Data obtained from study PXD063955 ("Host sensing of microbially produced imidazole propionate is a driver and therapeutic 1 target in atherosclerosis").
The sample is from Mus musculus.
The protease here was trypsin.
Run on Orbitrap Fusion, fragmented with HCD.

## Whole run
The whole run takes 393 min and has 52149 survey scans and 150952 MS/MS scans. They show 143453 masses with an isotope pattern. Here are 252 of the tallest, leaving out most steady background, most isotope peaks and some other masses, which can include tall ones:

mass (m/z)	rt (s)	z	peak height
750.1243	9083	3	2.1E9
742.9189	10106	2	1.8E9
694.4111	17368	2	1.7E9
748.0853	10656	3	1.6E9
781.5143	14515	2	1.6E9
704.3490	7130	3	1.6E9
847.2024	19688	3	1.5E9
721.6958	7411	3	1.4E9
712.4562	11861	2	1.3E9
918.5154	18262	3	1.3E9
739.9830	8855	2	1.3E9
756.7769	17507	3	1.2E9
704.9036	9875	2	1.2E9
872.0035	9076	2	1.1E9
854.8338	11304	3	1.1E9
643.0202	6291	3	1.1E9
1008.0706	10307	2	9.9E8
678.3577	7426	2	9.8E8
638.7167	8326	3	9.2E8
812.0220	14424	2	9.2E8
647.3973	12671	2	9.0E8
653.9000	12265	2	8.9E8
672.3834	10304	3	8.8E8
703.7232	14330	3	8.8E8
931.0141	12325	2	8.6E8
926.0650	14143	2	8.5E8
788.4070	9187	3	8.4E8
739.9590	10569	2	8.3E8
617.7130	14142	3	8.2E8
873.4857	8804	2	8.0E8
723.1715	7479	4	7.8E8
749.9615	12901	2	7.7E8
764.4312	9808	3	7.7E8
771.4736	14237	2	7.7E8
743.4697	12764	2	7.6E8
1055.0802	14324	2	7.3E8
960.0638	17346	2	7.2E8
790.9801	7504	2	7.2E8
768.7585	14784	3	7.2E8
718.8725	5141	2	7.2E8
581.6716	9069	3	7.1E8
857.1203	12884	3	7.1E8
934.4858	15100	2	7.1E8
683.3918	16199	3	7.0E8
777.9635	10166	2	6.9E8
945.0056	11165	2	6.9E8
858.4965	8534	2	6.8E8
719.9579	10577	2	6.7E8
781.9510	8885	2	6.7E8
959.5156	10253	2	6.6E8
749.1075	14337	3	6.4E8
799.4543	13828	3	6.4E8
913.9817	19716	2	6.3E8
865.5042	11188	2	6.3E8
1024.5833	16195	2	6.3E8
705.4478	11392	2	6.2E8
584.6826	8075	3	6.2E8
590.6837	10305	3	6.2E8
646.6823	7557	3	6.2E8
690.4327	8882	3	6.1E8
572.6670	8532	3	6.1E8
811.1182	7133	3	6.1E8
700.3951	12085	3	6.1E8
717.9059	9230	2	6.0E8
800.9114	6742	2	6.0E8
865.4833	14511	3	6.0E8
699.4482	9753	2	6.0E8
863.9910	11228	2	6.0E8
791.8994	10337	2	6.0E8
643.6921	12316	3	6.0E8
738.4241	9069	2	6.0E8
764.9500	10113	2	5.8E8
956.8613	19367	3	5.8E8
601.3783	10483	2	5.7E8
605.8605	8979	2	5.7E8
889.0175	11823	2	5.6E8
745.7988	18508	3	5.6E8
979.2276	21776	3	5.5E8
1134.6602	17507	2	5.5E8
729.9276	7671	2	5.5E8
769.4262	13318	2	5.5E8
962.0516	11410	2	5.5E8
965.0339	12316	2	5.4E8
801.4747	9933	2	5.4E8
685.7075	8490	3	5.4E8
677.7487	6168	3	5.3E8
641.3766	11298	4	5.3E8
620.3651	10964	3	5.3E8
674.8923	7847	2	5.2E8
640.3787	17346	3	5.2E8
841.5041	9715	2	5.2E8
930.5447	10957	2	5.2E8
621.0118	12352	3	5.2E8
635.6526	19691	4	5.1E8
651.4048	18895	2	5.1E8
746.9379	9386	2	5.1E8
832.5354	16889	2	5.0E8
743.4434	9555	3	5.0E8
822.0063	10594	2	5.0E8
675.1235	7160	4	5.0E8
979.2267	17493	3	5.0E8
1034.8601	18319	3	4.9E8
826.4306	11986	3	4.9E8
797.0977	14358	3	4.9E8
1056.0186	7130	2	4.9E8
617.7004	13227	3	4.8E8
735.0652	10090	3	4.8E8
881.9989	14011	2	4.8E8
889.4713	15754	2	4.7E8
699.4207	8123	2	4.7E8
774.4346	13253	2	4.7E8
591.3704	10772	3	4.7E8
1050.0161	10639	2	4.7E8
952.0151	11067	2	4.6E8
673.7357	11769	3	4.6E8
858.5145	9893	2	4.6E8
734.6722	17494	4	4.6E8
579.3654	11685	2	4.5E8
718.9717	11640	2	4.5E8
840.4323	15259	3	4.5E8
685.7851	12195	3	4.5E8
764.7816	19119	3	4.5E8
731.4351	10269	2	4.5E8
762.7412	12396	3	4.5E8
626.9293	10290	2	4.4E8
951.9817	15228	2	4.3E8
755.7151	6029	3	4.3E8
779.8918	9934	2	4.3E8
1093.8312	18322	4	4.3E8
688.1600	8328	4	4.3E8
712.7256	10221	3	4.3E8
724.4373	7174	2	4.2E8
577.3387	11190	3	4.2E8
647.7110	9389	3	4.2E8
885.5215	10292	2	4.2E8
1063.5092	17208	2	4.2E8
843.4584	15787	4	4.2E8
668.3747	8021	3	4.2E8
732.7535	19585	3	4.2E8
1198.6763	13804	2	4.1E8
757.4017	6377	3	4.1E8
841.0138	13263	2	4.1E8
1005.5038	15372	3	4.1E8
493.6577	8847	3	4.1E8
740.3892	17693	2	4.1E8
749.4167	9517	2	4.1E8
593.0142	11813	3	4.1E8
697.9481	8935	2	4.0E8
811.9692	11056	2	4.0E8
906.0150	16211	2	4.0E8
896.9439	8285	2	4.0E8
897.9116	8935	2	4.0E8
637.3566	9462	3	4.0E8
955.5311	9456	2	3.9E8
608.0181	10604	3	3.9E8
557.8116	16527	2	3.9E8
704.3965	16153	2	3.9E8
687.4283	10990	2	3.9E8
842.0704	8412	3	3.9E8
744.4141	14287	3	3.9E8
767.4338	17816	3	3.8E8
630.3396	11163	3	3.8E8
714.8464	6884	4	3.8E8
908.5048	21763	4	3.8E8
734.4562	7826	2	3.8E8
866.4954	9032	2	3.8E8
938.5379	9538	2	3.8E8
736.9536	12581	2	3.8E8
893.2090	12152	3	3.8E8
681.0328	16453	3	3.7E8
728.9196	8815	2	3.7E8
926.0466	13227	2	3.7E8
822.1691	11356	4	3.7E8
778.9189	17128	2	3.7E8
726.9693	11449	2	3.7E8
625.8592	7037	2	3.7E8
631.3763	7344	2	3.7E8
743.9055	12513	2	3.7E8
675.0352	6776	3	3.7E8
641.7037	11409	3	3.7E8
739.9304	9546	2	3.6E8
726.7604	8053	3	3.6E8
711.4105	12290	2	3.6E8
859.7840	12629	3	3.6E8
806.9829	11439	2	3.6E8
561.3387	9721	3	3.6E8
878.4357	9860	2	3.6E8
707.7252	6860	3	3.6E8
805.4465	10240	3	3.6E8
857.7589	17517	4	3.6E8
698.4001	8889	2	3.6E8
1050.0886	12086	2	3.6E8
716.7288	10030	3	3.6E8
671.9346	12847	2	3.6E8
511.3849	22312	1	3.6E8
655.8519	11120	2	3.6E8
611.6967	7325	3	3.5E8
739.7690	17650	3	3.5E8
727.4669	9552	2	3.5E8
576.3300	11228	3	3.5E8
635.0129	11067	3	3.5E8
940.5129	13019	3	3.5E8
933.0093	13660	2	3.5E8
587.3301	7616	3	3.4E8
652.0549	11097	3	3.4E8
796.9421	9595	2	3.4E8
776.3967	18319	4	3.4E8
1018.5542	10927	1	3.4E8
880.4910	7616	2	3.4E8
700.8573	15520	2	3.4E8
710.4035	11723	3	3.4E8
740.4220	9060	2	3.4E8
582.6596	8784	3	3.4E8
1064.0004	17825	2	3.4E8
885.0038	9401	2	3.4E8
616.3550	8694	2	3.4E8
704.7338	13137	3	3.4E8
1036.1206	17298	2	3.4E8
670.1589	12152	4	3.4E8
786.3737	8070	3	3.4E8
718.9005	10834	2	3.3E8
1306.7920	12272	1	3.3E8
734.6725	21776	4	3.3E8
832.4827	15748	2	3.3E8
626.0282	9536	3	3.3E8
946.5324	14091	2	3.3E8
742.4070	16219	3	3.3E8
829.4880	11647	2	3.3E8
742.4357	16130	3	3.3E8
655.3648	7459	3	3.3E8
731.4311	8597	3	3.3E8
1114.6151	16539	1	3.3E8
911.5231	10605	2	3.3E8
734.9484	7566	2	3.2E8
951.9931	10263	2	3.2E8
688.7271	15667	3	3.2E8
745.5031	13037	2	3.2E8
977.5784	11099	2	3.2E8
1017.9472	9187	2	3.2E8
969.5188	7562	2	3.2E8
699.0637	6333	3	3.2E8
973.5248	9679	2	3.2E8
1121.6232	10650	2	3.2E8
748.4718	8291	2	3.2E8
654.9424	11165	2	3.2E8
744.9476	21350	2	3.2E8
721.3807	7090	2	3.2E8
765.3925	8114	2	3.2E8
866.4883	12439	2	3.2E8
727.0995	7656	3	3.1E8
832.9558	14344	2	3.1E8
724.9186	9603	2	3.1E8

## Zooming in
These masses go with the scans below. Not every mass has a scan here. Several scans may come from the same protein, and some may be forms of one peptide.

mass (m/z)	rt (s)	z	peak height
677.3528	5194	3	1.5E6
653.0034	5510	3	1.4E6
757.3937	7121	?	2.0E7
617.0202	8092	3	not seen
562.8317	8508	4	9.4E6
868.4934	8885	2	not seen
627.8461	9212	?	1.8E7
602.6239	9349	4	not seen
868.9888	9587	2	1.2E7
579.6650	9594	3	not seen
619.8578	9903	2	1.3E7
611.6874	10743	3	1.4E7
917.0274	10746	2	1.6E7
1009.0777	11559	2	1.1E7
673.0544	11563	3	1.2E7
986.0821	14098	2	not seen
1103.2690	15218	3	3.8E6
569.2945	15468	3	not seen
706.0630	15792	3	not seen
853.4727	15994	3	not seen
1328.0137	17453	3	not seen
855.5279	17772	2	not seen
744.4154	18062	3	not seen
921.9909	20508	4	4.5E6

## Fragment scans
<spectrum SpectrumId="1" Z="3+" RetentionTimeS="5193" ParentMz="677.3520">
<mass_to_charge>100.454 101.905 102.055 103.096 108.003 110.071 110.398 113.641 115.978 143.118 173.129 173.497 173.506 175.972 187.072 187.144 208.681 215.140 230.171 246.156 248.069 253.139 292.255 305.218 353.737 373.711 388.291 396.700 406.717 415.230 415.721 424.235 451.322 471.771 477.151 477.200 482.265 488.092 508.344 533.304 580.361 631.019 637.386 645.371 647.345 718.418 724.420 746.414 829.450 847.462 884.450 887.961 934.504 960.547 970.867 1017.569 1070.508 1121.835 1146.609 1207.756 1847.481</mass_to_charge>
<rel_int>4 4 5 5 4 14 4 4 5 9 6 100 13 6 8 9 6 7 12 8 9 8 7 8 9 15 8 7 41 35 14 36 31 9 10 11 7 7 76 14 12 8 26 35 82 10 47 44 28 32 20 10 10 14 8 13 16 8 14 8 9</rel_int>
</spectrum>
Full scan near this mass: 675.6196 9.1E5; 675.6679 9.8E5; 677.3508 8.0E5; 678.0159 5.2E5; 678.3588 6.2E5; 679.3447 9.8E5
Assigned peaks: 451.322 y1 | 508.344 y2 | 637.386 y3 | 724.420 y4 | 884.450 y5 | 1070.508 y7 | 533.304 b4 | 647.345 b5 | 746.414 b6 | 847.462 b7 | 960.547 b8 | 1017.569 b9 | 1146.609 b10 | 829.450 b7-H2O | 718.418 a6 | 187.072 GE internal | 187.144 TL-CO internal | 215.140 TL internal | 248.069 C[+57.0215]S internal | 102.055 imm E
Putative IDs:
1. [+304.2071]-GGGGNVTLGEC[+57.0215]SEGK[+304.2071]	confident
Protein: Huntingtin (Htt, P42859)

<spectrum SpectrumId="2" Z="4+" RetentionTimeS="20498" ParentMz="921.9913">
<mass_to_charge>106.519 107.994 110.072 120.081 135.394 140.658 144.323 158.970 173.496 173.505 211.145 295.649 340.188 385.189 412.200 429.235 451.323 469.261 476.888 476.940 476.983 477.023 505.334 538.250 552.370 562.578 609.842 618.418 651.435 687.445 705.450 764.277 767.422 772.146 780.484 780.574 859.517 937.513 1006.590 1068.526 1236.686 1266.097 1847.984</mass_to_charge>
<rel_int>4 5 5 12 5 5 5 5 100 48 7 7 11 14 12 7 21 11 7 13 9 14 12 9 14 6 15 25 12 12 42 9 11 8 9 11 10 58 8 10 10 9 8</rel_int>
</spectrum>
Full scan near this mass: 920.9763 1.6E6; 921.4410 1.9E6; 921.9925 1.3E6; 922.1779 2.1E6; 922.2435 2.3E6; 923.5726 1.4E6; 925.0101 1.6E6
Assigned peaks: 451.323 y1 | 937.513 y5 | 469.261 y5++ | 505.334 b2 | 618.418 b3 | 705.450 b4 | 859.517 b6 | 1006.590 b7 | 1236.686 b9 | 687.445 b4-H2O | 340.188 PLE internal | 412.200 PWQ internal | 120.081 imm F
Putative IDs:
1. [+304.2071]-TVISPGFTEIMPWQSVPLEESLPTC[+57.0215]QK[+304.2071] at M+2	probable
Protein: DNA topoisomerase 3-beta-1 (Top3b, Q9Z321)

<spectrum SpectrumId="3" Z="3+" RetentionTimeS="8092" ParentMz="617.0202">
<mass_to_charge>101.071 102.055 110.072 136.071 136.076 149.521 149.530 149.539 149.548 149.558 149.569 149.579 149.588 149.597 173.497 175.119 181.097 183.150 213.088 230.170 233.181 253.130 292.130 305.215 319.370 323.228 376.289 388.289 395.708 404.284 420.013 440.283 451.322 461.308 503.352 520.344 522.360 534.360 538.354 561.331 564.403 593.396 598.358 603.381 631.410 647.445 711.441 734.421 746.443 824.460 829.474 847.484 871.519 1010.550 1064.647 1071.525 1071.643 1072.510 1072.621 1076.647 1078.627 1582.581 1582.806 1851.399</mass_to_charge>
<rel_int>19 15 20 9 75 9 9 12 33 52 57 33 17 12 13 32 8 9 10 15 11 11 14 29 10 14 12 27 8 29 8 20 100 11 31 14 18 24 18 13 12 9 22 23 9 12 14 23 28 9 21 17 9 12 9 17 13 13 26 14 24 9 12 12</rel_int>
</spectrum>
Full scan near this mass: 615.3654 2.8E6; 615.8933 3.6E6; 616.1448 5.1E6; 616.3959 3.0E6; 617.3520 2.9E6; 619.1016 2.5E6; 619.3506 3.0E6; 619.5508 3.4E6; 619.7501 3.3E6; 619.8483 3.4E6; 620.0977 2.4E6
Assigned peaks: 451.322 y1 | 598.358 y2 | 711.441 y3 | 404.284 b1 | 503.352 b2 | 631.410 b3 | 746.443 b4 | 847.484 b5 | 1010.550 b6 | 534.360 y2-CH4SO | 647.445 y3-CH4SO | 829.474 b5-H2O | 376.289 a1 | 101.071 imm Q | 136.076 imm Y | 305.215 tag ion
Putative IDs:
1. [+304.2071]-VVQDTYQIM[+15.9949]K[+304.2071]	confident
Protein: Hepatocyte growth factor-regulated tyrosine kinase substrate (Hgs, Q99LI8)

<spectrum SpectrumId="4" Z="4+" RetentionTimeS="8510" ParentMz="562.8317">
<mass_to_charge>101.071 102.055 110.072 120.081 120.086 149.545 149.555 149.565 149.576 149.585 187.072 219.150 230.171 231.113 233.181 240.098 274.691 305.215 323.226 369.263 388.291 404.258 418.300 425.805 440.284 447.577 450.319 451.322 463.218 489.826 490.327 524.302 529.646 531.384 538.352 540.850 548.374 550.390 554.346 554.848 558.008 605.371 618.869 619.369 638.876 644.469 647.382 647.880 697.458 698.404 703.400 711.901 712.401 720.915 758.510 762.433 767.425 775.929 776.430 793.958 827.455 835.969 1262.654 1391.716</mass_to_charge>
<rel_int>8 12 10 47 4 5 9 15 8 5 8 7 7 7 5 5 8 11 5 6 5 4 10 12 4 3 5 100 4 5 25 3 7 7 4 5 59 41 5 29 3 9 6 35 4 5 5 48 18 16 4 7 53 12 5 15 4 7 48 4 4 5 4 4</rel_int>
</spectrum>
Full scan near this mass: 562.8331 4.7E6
Assigned peaks: 451.322 y1 | 550.390 y2 | 697.458 y3 | 369.263 b1++ | 425.805 b2++ | 490.327 b3++ | 554.848 b4++ | 619.369 b5++ | 647.880 b6++ | 712.401 b7++ | 776.430 b8++ | 638.876 b6-H2O++ | 703.400 b7-H2O++ | 767.425 b8-H2O++ | 187.072 EG internal | 101.071 imm Q | 102.055 imm E | 120.081 imm F | 305.215 tag ion
Putative IDs:
1. [+304.2071]-K[+304.2071]LEEEGEQFVK[+304.2071]	confident
Protein: Sterol carrier protein 2 (Scp2, P32020)

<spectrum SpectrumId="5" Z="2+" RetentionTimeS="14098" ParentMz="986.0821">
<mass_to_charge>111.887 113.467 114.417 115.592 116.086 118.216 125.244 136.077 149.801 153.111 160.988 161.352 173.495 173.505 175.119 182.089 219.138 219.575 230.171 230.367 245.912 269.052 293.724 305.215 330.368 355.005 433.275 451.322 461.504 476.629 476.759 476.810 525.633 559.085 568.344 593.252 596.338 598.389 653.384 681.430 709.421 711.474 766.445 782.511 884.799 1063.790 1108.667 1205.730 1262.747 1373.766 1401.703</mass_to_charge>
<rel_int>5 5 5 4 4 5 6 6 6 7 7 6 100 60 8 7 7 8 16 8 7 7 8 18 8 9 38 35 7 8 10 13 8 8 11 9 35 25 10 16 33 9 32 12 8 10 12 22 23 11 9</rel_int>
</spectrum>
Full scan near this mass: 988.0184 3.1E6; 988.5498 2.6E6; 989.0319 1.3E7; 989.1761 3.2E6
Assigned peaks: 451.322 y1 | 598.389 y2 | 711.474 y3 | 782.511 y4 | 1108.667 y8 | 1205.730 y9 | 1262.747 y10 | 433.275 b1 | 596.338 b2 | 709.421 b3 | 766.445 b4 | 1373.766 b11 | 568.344 a2 | 681.430 a3 | 136.077 imm Y | 305.215 tag ion
Putative IDs:
1. [+304.2071]-QYIGPPSAAAIFK[+304.2071]	confident
Protein: Pachytene checkpoint protein 2 homolog (Trip13, Q3UA06)

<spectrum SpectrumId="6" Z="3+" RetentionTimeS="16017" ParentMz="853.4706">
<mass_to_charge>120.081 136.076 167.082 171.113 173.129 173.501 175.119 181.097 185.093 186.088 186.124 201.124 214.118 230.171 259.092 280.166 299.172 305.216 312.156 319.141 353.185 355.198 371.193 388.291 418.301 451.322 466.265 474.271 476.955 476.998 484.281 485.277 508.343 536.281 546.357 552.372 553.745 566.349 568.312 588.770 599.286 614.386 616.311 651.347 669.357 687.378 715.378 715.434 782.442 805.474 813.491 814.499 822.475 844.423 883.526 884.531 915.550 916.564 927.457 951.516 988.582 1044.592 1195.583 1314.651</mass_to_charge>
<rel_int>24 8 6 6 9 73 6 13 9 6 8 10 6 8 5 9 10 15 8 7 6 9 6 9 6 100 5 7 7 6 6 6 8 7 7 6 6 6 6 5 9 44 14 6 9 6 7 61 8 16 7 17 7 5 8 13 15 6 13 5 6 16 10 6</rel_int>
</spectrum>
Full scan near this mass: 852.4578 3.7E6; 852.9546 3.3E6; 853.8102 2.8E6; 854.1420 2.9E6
Assigned peaks: 451.322 y1 | 614.386 y2 | 715.434 y3 | 814.499 y4 | 915.550 y5 | 1044.592 y6 | 171.113 b2 | 299.172 b3 | 485.277 b5 | 568.312 b6-H2O | 669.357 b7-H2O | 782.442 b8-H2O | 173.129 VT-CO internal | 186.088 GQ internal | 186.124 NV-CO internal | 201.124 VT internal | 214.118 NV internal | 319.141 GFN internal | 355.198 PTVG internal | 616.311 PTVGFN internal | 120.081 imm F | 136.076 imm Y | 305.216 tag ion
Putative IDs:
1. LGQSVTTIPTVGFNVETVTYK[+304.2071]	confident
Protein: ADP-ribosylation factor 6 (Arf6, P62331)

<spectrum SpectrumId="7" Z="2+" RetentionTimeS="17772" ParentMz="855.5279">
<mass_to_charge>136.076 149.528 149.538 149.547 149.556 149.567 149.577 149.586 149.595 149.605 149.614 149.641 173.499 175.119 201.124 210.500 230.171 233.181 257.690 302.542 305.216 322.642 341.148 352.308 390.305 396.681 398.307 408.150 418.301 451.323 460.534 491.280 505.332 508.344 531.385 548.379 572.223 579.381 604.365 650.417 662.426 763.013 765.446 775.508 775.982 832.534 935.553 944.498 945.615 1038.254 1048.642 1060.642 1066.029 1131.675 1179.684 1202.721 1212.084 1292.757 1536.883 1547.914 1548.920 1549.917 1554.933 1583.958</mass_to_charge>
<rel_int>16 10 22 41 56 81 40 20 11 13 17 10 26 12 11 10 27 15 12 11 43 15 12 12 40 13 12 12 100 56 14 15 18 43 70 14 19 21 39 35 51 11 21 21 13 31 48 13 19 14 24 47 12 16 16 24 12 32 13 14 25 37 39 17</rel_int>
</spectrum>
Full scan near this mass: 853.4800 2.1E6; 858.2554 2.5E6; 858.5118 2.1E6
Assigned peaks: 451.323 y1 | 508.344 y2 | 579.381 y3 | 650.417 y4 | 765.446 y5 | 935.553 y7 | 1048.642 y8 | 1179.684 y9 | 1292.757 y10 | 418.301 b1 | 531.385 b2 | 662.426 b3 | 775.508 b4 | 832.534 b5 | 945.615 b6 | 1060.642 b7 | 1131.675 b8 | 1202.721 b9 | 390.305 a1 | 305.216 tag ion
Putative IDs:
1. [+304.2071]-ILMLGLDAAGK[+304.2071]	confident
Protein: ADP-ribosylation factor 6 (Arf6, P62331)

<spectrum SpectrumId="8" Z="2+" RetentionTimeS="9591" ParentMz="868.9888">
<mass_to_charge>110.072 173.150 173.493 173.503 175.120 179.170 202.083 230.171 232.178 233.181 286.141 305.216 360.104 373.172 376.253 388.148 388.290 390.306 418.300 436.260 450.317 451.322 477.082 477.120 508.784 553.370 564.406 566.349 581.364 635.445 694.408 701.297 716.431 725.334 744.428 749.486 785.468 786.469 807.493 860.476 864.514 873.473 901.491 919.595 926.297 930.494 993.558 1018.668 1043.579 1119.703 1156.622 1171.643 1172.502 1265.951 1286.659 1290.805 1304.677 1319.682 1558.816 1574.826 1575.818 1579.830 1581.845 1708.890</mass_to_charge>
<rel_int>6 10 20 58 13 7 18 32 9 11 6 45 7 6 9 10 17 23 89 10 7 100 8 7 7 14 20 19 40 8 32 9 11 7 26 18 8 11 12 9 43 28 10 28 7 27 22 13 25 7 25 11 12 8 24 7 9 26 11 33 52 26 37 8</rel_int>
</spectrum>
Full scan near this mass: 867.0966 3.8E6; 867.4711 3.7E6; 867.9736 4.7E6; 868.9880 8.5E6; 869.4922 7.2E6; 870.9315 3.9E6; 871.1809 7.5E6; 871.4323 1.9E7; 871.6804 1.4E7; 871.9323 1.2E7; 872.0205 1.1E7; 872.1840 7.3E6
Assigned peaks: 451.322 y1 | 566.349 y2 | 694.408 y3 | 807.493 y4 | 864.514 y5 | 993.558 y6 | 1156.622 y7 | 1319.682 y8 | 418.300 b1 | 581.364 b2 | 744.428 b3 | 873.473 b4 | 930.494 b5 | 1043.579 b6 | 1171.643 b7 | 1286.659 b8 | 390.306 a1 | 553.370 a2 | 716.431 a3 | 860.476 prec-NH3++ | 305.216 tag ion
Putative IDs:
1. [+304.2071]-LYYEGLQDK[+304.2071]	confident
Protein: Hepatocyte growth factor-regulated tyrosine kinase substrate (Hgs, Q99LI8)

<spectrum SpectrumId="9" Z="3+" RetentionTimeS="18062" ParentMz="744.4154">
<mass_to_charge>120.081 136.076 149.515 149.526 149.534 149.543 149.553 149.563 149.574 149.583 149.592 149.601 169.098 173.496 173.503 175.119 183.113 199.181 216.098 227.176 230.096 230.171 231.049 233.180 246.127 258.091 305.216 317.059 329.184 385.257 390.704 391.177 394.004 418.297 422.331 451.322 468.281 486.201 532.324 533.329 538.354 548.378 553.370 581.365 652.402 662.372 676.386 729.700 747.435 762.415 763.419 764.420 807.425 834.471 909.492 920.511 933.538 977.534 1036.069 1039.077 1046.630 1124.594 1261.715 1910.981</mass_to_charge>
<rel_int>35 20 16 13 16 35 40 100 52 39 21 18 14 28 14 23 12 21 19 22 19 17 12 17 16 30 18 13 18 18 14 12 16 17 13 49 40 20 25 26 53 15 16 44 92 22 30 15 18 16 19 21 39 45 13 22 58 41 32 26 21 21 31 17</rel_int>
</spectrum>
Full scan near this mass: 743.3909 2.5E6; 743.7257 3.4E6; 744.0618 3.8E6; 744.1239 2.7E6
Assigned peaks: 451.322 y1 | 538.354 y2 | 676.386 b3 | 807.425 b4 | 920.511 b5 | 977.534 b6 | 1124.594 b7 | 120.081 imm F | 305.216 tag ion
Putative IDs:
1. [+304.2071]-ELEMIGFIENNVSK[+304.2071]	probable
Protein: Pachytene checkpoint protein 2 homolog (Trip13, Q3UA06)
Apparently also in the isolation window: [+304.2071]-YIAPC[+57.0215]LDSELTEFPLR (3+, m/z 743.39): 175.119 y1 | 385.257 y3 | 532.324 y4 | 581.365 b2 | 652.402 b3 | 762.415 y6

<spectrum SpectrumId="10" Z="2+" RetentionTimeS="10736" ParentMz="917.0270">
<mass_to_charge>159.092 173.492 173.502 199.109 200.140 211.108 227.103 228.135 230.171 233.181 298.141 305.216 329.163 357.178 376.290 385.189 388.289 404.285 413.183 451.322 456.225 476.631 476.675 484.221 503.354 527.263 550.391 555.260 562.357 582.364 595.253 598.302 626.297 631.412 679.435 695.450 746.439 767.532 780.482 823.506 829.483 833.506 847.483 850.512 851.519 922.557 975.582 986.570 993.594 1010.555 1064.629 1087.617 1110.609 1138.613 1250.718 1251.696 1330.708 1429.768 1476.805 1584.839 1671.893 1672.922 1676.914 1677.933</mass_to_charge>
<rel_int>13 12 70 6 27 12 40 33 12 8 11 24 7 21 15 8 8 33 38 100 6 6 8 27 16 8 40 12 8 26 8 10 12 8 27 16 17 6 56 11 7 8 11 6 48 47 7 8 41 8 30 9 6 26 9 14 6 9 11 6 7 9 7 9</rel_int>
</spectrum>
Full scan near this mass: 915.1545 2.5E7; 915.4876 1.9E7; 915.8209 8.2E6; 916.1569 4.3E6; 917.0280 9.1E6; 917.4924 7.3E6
Compared with scan 3, this peptide measures about 16.00 Da lighter. Recurring here: that scan's b1, b2, b3, b4, b5, b6 and y1. Moved by the same mass: scan 3's y2 to 582.364, y3 to 695.450.
Assigned peaks: 451.322 y1 | 582.364 y2 | 695.450 y3 | 823.506 y4 | 986.570 y5 | 1087.617 y6 | 1330.708 y8 | 1429.768 y9 | 404.285 b1 | 503.354 b2 | 631.412 b3 | 746.439 b4 | 847.483 b5 | 1010.555 b6 | 1138.613 b7 | 1251.696 b8 | 829.483 b5-H2O | 376.290 a1 | 1110.609 a7 | 305.216 tag ion
Putative IDs:
1. [+304.2071]-VVQDTYQIMK[+304.2071]	confident
Protein: Hepatocyte growth factor-regulated tyrosine kinase substrate (Hgs, Q99LI8)

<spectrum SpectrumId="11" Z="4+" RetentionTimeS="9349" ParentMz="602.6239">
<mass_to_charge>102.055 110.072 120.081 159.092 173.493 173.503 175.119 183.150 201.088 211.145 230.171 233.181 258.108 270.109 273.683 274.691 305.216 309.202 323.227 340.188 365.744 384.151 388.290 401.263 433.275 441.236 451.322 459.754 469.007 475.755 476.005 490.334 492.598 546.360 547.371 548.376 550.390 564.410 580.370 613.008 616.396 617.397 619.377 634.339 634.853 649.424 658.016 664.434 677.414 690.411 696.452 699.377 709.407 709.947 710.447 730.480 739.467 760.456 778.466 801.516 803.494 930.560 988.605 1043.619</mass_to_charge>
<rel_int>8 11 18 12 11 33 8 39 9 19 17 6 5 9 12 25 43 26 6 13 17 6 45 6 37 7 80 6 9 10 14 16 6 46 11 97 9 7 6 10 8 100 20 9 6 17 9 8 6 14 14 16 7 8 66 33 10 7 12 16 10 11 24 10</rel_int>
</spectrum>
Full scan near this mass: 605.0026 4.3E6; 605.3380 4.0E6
Assigned peaks: 451.322 y1 | 548.376 y2 | 274.691 y2++ | 649.424 y3 | 778.466 y4 | 988.605 y6 | 739.467 y8++ | 433.275 b1 | 546.360 b2 | 617.397 b3 | 730.480 b4 | 801.516 b5 | 930.560 b6 | 710.447 b8++ | 760.456 y4-H2O | 183.150 PI-CO internal | 201.088 AE internal | 211.145 PI internal | 258.108 AEG internal | 340.188 PIE internal | 441.236 PIET internal | 490.334 GK[+304.2071] internal | 619.377 EGK[+304.2071] internal | 690.411 AEGK[+304.2071] internal | 102.055 imm E | 305.216 tag ion
Putative IDs:
1. [+304.2071]-QLALAEGK[+304.2071]PIETPK[+304.2071]	confident
Protein: Methionine--tRNA ligase, cytoplasmic (Mars1, Q68FL6)

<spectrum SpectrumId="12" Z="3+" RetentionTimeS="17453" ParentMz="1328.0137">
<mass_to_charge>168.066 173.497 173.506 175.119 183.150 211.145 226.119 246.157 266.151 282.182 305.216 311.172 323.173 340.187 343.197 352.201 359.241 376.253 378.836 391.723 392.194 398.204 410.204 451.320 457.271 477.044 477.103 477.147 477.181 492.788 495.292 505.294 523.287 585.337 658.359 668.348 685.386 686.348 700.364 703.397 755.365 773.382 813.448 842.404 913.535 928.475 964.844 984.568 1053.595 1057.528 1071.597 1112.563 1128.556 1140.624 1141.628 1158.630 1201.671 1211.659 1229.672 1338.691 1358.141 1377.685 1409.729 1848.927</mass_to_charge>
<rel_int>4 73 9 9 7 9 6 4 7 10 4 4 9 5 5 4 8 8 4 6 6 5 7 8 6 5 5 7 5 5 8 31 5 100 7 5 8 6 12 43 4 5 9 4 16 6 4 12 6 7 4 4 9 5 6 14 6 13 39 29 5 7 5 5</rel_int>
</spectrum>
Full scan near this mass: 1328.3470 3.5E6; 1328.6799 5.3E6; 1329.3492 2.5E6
Assigned peaks: 175.119 y1 | 246.157 y2 | 359.241 y3 | 585.337 y5 | 700.364 y6 | 813.448 y7 | 928.475 y8 | 1057.528 y9 | 1128.556 y10 | 1338.691 y12 | 1409.729 y13 | 376.253 b1 | 505.294 b2 | 703.397 b4 | 913.535 b6 | 984.568 b7 | 1071.597 b8 | 1158.630 b9 | 1229.672 b10 | 685.386 b4-H2O | 1053.595 b8-H2O | 1140.624 b9-H2O | 1211.659 b10-H2O | 1201.671 a10 | 183.150 PL-CO internal | 211.145 PL internal | 226.119 PAG internal | 266.151 APP internal | 282.182 PLA internal | 311.172 PVN internal | 323.173 PPAG internal | 340.187 PEL internal | 398.204 SPVN internal | 410.204 PPAGS internal | 523.287 PPAGSL internal | 305.216 tag ion | 1141.628 b9-H2O 13C
Putative IDs:
1. [+304.2071]-AEPTPLASSAPPAGSLYSSPVNSSAPLAEDIDPELAR	confident
Protein: Hepatocyte growth factor-regulated tyrosine kinase substrate (Hgs, Q99LI8)

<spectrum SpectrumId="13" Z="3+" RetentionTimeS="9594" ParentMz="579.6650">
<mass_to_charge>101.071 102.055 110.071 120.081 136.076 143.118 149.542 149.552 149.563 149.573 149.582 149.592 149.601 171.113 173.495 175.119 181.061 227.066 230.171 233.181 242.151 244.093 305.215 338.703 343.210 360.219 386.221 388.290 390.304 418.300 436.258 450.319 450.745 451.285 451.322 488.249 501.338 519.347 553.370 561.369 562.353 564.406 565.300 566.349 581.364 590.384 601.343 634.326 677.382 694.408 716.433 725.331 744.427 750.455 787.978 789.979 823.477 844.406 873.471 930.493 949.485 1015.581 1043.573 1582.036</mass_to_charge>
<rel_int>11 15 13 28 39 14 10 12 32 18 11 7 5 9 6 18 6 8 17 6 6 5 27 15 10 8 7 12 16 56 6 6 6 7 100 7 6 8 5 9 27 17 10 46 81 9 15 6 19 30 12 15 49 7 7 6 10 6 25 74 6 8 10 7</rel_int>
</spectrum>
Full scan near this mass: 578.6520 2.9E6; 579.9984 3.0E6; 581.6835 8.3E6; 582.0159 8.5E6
Same neutral mass as scan 8, in a different charge state and at about the same time. Recurring here: that scan's b2, b3, b4, b5, b6, y1, y2 and y3.
Assigned peaks: 451.322 y1 | 566.349 y2 | 694.408 y3 | 418.300 b1 | 581.364 b2 | 744.427 b3 | 873.471 b4 | 930.493 b5 | 1043.573 b6 | 677.382 y3-NH3 | 338.703 y3-H2O++ | 390.304 a1 | 553.370 a2 | 716.433 a3 | 1015.581 a6 | 143.118 GL-CO internal | 171.113 GL internal | 242.151 LQ internal | 244.093 QD internal | 101.071 imm Q | 102.055 imm E | 136.076 imm Y | 305.215 tag ion
Putative IDs:
1. [+304.2071]-LYYEGLQDK[+304.2071]	confident
Protein: Hepatocyte growth factor-regulated tyrosine kinase substrate (Hgs, Q99LI8)

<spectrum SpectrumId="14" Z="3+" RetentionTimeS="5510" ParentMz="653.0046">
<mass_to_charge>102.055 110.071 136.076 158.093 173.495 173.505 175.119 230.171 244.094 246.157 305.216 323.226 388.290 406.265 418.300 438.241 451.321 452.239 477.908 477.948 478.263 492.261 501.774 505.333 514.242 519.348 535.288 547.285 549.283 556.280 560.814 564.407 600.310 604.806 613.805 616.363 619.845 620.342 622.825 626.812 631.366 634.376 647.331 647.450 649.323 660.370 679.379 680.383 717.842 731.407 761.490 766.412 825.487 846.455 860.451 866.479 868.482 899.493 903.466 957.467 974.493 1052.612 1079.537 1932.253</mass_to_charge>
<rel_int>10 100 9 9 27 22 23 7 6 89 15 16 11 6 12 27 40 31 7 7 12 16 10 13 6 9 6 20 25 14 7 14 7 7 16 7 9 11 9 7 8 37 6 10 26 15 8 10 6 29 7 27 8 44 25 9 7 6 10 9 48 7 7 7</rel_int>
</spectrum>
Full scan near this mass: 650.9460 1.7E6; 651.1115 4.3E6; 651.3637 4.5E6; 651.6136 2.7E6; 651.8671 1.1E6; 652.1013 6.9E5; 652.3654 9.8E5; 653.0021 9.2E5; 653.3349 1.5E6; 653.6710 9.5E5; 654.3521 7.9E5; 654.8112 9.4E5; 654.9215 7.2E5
Assigned peaks: 175.119 y1 | 246.157 y2 | 547.285 y5 | 660.370 y6 | 731.407 y7 | 860.451 y8 | 974.493 y9 | 556.280 y10++ | 418.300 b1 | 505.333 b2 | 634.376 b3 | 846.455 b5 | 492.261 b6++ | 549.283 b7++ | 613.805 b8++ | 649.323 b9++ | 158.093 y1-NH3 | 957.467 y9-NH3 | 717.842 y13-H2O++ | 616.363 b3-H2O | 647.331 prec-NH3+++ | 244.094 NE internal | 102.055 imm E | 110.071 imm H | 305.216 tag ion
Putative IDs:
1. [+304.2071]-LSEPDHNEALSVDAR	confident
Protein: DNA topoisomerase 3-beta-1 (Top3b, Q9Z321)

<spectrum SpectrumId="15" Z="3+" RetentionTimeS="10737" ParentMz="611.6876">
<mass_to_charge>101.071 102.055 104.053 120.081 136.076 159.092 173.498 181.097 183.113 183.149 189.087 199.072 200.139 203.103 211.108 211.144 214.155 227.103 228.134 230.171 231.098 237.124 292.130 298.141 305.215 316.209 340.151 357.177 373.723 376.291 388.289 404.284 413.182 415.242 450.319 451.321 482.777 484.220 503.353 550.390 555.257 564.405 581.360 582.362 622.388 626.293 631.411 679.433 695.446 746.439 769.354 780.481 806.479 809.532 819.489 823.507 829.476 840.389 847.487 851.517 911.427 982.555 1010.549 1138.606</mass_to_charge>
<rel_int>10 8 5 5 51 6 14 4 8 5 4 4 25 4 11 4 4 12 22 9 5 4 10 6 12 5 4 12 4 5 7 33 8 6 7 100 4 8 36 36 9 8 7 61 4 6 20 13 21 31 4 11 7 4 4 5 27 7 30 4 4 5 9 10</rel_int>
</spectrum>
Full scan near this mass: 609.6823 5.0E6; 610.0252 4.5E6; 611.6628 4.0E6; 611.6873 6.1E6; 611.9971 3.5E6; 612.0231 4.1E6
Same neutral mass as scan 10, in a different charge state and at about the same time. Shared peaks include scan 10's b4, b5, b6, b7, y1, y2, y3 and y4.
Assigned peaks: 451.321 y1 | 582.362 y2 | 695.446 y3 | 823.507 y4 | 404.284 b1 | 503.353 b2 | 631.411 b3 | 746.439 b4 | 847.487 b5 | 1010.549 b6 | 1138.606 b7 | 806.479 y4-NH3 | 829.476 b5-H2O | 376.291 a1 | 819.489 a5 | 982.555 a6 | 200.139 VQ-CO internal | 228.134 VQ internal | 292.130 YQ internal | 101.071 imm Q | 104.053 imm M | 136.076 imm Y | 305.215 tag ion
Putative IDs:
1. [+304.2071]-VVQDTYQIMK[+304.2071]	confident
Protein: Hepatocyte growth factor-regulated tyrosine kinase substrate (Hgs, Q99LI8)

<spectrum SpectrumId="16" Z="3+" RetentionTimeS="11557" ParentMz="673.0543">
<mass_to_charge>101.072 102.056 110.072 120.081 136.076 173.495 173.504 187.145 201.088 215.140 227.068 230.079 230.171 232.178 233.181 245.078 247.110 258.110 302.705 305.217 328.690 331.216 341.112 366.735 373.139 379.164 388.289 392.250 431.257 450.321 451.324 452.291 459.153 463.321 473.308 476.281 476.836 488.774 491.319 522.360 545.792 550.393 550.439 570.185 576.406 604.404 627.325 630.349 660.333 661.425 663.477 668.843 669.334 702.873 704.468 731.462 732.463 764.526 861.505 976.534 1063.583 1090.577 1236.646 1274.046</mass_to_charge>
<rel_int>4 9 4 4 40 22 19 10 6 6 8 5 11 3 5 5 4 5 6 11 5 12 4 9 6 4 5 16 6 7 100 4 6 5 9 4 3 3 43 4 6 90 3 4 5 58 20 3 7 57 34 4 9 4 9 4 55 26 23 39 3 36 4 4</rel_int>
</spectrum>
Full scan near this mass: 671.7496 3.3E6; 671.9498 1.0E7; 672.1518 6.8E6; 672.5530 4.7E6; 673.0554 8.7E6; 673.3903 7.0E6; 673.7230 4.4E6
Assigned peaks: 451.324 y1 | 550.393 y2 | 663.477 y3 | 764.526 y4 | 392.250 b1 | 491.319 b2 | 604.404 b3 | 661.425 b4 | 732.463 b5 | 861.505 b6 | 976.534 b7 | 1090.577 b8 | 473.308 b2-H2O | 463.321 a2 | 576.406 a3 | 704.468 a5 | 187.145 TL-CO internal | 201.088 AE internal | 215.140 TL internal | 227.068 ED-H2O internal | 230.079 DN internal | 245.078 ED internal | 258.110 GAE internal | 373.139 GAED internal | 379.164 NYT internal | 102.056 imm E | 136.076 imm Y | 305.217 tag ion
Putative IDs:
1. [+304.2071]-SVLGAEDNYTLVK[+304.2071]	confident
Protein: Methionine--tRNA ligase, cytoplasmic (Mars1, Q68FL6)

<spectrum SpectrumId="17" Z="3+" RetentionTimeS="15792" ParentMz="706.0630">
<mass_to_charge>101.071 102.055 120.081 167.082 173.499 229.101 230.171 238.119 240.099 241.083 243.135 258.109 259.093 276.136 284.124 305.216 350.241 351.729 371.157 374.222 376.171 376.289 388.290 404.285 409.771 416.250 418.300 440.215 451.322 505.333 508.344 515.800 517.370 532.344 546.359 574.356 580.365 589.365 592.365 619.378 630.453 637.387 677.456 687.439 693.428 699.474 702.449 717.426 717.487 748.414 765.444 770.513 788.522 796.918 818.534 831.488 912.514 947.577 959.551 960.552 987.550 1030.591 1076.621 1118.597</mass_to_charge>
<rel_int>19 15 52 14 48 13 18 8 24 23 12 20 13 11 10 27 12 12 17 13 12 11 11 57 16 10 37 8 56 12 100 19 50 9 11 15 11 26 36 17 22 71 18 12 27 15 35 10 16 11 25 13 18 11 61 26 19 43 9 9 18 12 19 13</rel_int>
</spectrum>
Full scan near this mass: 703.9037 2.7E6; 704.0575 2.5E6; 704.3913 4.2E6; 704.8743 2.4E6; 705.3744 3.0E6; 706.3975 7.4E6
Assigned peaks: -
Putative IDs: unassigned
Part of the spectrum fits: [+304.2071]-VQGLEQAVDSFEGK[+304.2071] (3+, m/z 705.73): 451.322 y1 | 508.344 y2 | 532.344 b2 | 589.365 b3 | 637.387 y3 | 702.449 b4 | 831.488 b5 | 959.551 b6 | 1030.591 b7

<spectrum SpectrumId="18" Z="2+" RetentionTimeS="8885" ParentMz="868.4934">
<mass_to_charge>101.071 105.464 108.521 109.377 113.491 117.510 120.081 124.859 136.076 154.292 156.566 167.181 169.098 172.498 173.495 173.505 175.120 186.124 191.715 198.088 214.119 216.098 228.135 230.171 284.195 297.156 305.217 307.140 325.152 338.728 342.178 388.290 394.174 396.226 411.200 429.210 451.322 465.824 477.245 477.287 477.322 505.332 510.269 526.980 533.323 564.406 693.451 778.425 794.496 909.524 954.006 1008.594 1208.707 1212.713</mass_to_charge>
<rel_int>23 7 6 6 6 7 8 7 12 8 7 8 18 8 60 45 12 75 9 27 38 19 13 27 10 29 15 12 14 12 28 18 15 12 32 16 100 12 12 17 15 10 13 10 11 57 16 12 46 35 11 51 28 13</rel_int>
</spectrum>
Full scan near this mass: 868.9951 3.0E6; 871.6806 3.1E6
Assigned peaks: 451.322 y1 | 564.406 y2 | 693.451 y3 | 794.496 y4 | 909.524 y5 | 1008.594 y6 | 1208.707 y8 | 214.119 b2 | 342.178 b3 | 429.210 b4 | 325.152 b3-NH3 | 411.200 b4-H2O | 510.269 b5-H2O | 186.124 a2 | 198.088 QS-H2O internal | 216.098 QS internal | 228.135 VQ internal | 101.071 imm Q | 305.217 tag ion
Putative IDs:
1. NVQSVSIVDTELK[+304.2071]	confident
Protein: Pachytene checkpoint protein 2 homolog (Trip13, Q3UA06)

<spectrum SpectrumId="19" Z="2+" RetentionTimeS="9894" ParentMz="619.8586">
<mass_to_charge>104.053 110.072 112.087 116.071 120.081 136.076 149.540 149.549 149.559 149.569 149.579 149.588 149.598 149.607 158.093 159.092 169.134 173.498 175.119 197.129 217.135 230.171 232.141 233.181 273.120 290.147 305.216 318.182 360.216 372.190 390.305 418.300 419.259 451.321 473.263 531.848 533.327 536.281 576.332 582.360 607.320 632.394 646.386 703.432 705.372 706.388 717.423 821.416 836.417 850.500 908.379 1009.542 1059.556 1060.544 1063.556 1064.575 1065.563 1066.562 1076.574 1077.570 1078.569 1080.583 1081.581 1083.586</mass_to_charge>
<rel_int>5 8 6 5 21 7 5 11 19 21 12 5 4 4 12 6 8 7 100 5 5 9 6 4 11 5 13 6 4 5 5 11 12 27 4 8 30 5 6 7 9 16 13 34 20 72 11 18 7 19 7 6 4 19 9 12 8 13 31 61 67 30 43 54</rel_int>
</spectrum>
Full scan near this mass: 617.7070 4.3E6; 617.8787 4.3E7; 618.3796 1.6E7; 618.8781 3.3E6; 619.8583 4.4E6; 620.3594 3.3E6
Assigned peaks: 175.119 y1 | 290.147 y2 | 536.281 y4 | 607.320 y5 | 706.388 y6 | 821.416 y7 | 418.300 b1 | 533.327 b2 | 632.394 b3 | 703.432 b4 | 850.500 b5 | 158.093 y1-NH3 | 273.120 y2-NH3 | 372.190 y3-NH3 | 390.305 a1 | 318.182 VAF internal | 112.087 imm R-NH3 | 120.081 imm F | 305.216 tag ion
Putative IDs:
1. [+304.2071]-IDVAFVDR	confident
Protein: Pachytene checkpoint protein 2 homolog (Trip13, Q3UA06)

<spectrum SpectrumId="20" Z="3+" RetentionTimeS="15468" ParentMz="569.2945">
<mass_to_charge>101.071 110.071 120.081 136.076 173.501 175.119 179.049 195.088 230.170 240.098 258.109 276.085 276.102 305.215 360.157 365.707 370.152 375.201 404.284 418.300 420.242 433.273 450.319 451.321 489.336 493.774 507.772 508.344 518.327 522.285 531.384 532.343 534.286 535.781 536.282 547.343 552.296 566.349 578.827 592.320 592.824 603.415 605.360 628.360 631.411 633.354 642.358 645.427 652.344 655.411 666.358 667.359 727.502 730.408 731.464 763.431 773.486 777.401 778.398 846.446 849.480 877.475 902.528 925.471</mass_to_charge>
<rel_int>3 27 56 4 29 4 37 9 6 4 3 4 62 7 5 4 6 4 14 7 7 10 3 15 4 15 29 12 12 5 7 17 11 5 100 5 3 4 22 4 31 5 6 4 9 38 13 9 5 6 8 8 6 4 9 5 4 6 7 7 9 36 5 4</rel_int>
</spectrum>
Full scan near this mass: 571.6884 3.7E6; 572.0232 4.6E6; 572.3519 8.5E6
Assigned peaks: 179.049 y1 | 276.102 y2 | 420.242 b1 | 534.286 b2 | 633.354 b3 | 730.408 b4 | 877.475 b5 | 507.772 b6++ | 536.282 b7++ | 592.824 b8++ | 642.358 b9++ | 605.360 a3 | 849.480 a5 | 195.088 HG internal | 552.296 PFHGL internal | 110.071 imm H | 120.081 imm F | 305.215 tag ion
Putative IDs:
1. [+304.2071]-DNVPFHGLVFPC[+57.0215]	confident
Protein: Methionine--tRNA ligase, cytoplasmic (Mars1, Q68FL6)

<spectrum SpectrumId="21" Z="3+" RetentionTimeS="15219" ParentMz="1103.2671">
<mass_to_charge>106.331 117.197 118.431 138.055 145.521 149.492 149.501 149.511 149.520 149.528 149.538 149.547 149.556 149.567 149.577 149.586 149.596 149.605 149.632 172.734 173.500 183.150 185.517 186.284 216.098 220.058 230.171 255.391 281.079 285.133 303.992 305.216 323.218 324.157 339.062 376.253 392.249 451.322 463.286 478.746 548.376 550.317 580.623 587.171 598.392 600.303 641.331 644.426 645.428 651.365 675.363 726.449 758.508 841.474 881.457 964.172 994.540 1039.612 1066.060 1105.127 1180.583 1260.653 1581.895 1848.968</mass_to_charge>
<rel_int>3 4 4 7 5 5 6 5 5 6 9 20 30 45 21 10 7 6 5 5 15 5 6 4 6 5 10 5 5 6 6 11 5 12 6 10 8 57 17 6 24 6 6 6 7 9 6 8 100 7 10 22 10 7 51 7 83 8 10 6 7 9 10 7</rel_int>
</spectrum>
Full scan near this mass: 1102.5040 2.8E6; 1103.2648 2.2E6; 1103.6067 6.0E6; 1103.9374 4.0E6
Assigned peaks: 451.322 y1 | 548.376 y2 | 645.428 y3 | 323.218 y3++ | 758.508 y4 | 376.253 b1 | 463.286 b2 | 550.317 b3 | 651.365 b4 | 881.457 b6 | 994.540 b7 | 216.098 SQ internal | 324.157 PPE internal | 600.303 PPEYL internal | 641.331 PLSQQS internal | 305.216 tag ion
Putative IDs:
1. [+304.2071]-ASSTTELPPEYLTSPLSQQSQLPPK[+304.2071]	probable
Protein: Hepatocyte growth factor-regulated tyrosine kinase substrate (Hgs, Q99LI8)
Apparently also in the isolation window: [+304.2071]-SAPDFTATAVVDGAFK[+304.2071] (2+, m/z 1103.11): 598.392 y2 | 675.363 b4 | 726.449 y4 | 841.474 y5 | 1039.612 y7

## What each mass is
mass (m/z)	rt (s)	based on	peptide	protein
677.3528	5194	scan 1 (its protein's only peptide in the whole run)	[+304.2071]-GGGGNVTLGEC[+57.0215]SEGK[+304.2071]	Htt (rests on one peptide)
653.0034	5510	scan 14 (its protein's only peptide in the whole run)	[+304.2071]-LSEPDHNEALSVDAR	Top3b (rests on one peptide)
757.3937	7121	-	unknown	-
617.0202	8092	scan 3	[+304.2071]-VVQDTYQIM[+15.9949]K[+304.2071]	Hgs
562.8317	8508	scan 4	[+304.2071]-K[+304.2071]LEEEGEQFVK[+304.2071]	Scp2
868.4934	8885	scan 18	NVQSVSIVDTELK[+304.2071]	Trip13
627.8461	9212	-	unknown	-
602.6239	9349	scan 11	[+304.2071]-QLALAEGK[+304.2071]PIETPK[+304.2071]	Mars1
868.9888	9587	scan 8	[+304.2071]-LYYEGLQDK[+304.2071]	Hgs
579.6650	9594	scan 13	[+304.2071]-LYYEGLQDK[+304.2071]	Hgs
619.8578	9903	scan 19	[+304.2071]-IDVAFVDR	Trip13
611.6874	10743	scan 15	[+304.2071]-VVQDTYQIMK[+304.2071]	Hgs
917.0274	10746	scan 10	[+304.2071]-VVQDTYQIMK[+304.2071]	Hgs
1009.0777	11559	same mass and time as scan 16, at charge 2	[+304.2071]-SVLGAEDNYTLVK[+304.2071]	Mars1
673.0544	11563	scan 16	[+304.2071]-SVLGAEDNYTLVK[+304.2071]	Mars1
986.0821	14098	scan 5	[+304.2071]-QYIGPPSAAAIFK[+304.2071]	Trip13
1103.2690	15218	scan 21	[+304.2071]-ASSTTELPPEYLTSPLSQQSQLPPK[+304.2071]	Hgs
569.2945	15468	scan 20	[+304.2071]-DNVPFHGLVFPC[+57.0215]	Mars1
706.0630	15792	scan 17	unknown	-
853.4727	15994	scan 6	LGQSVTTIPTVGFNVETVTYK[+304.2071]	Arf6
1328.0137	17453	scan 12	[+304.2071]-AEPTPLASSAPPAGSLYSSPVNSSAPLAEDIDPELAR	Hgs
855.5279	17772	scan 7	[+304.2071]-ILMLGLDAAGK[+304.2071]	Arf6
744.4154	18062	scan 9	[+304.2071]-ELEMIGFIENNVSK[+304.2071]	Trip13
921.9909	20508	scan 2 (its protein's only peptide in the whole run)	[+304.2071]-TVISPGFTEIMPWQSVPLEESLPTC[+57.0215]QK[+304.2071] at M+2	Top3b (rests on one peptide)

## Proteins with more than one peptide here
- Scans 2 and 14: 2 peptides of DNA topoisomerase 3-beta-1 (Top3b, Q9Z321). These scans cover residues 167-181 and 446-472 of its 862 residues.
- Scans 3, 8, 10, 12, 13, 15 and 21: 4 peptides of Hepatocyte growth factor-regulated tyrosine kinase substrate (Hgs, Q99LI8). These scans cover residues 127-136, 227-251, 292-328 and 463-471 of its 775 residues.
- Scans 5, 9, 18 and 19: 4 peptides of Pachytene checkpoint protein 2 homolog (Trip13, Q3UA06). These scans cover residues 69-81, 305-312, 317-329 and 355-368 of its 432 residues.
- Scans 6 and 7: 2 peptides of ADP-ribosylation factor 6 (Arf6, P62331). These scans cover residues 16-26 and 35-55 of its 175 residues.
- Scans 11, 16 and 20: 3 peptides of Methionine--tRNA ligase, cytoplasmic (Mars1, Q68FL6). These scans cover residues 557-581 and 884-897 of its 902 residues.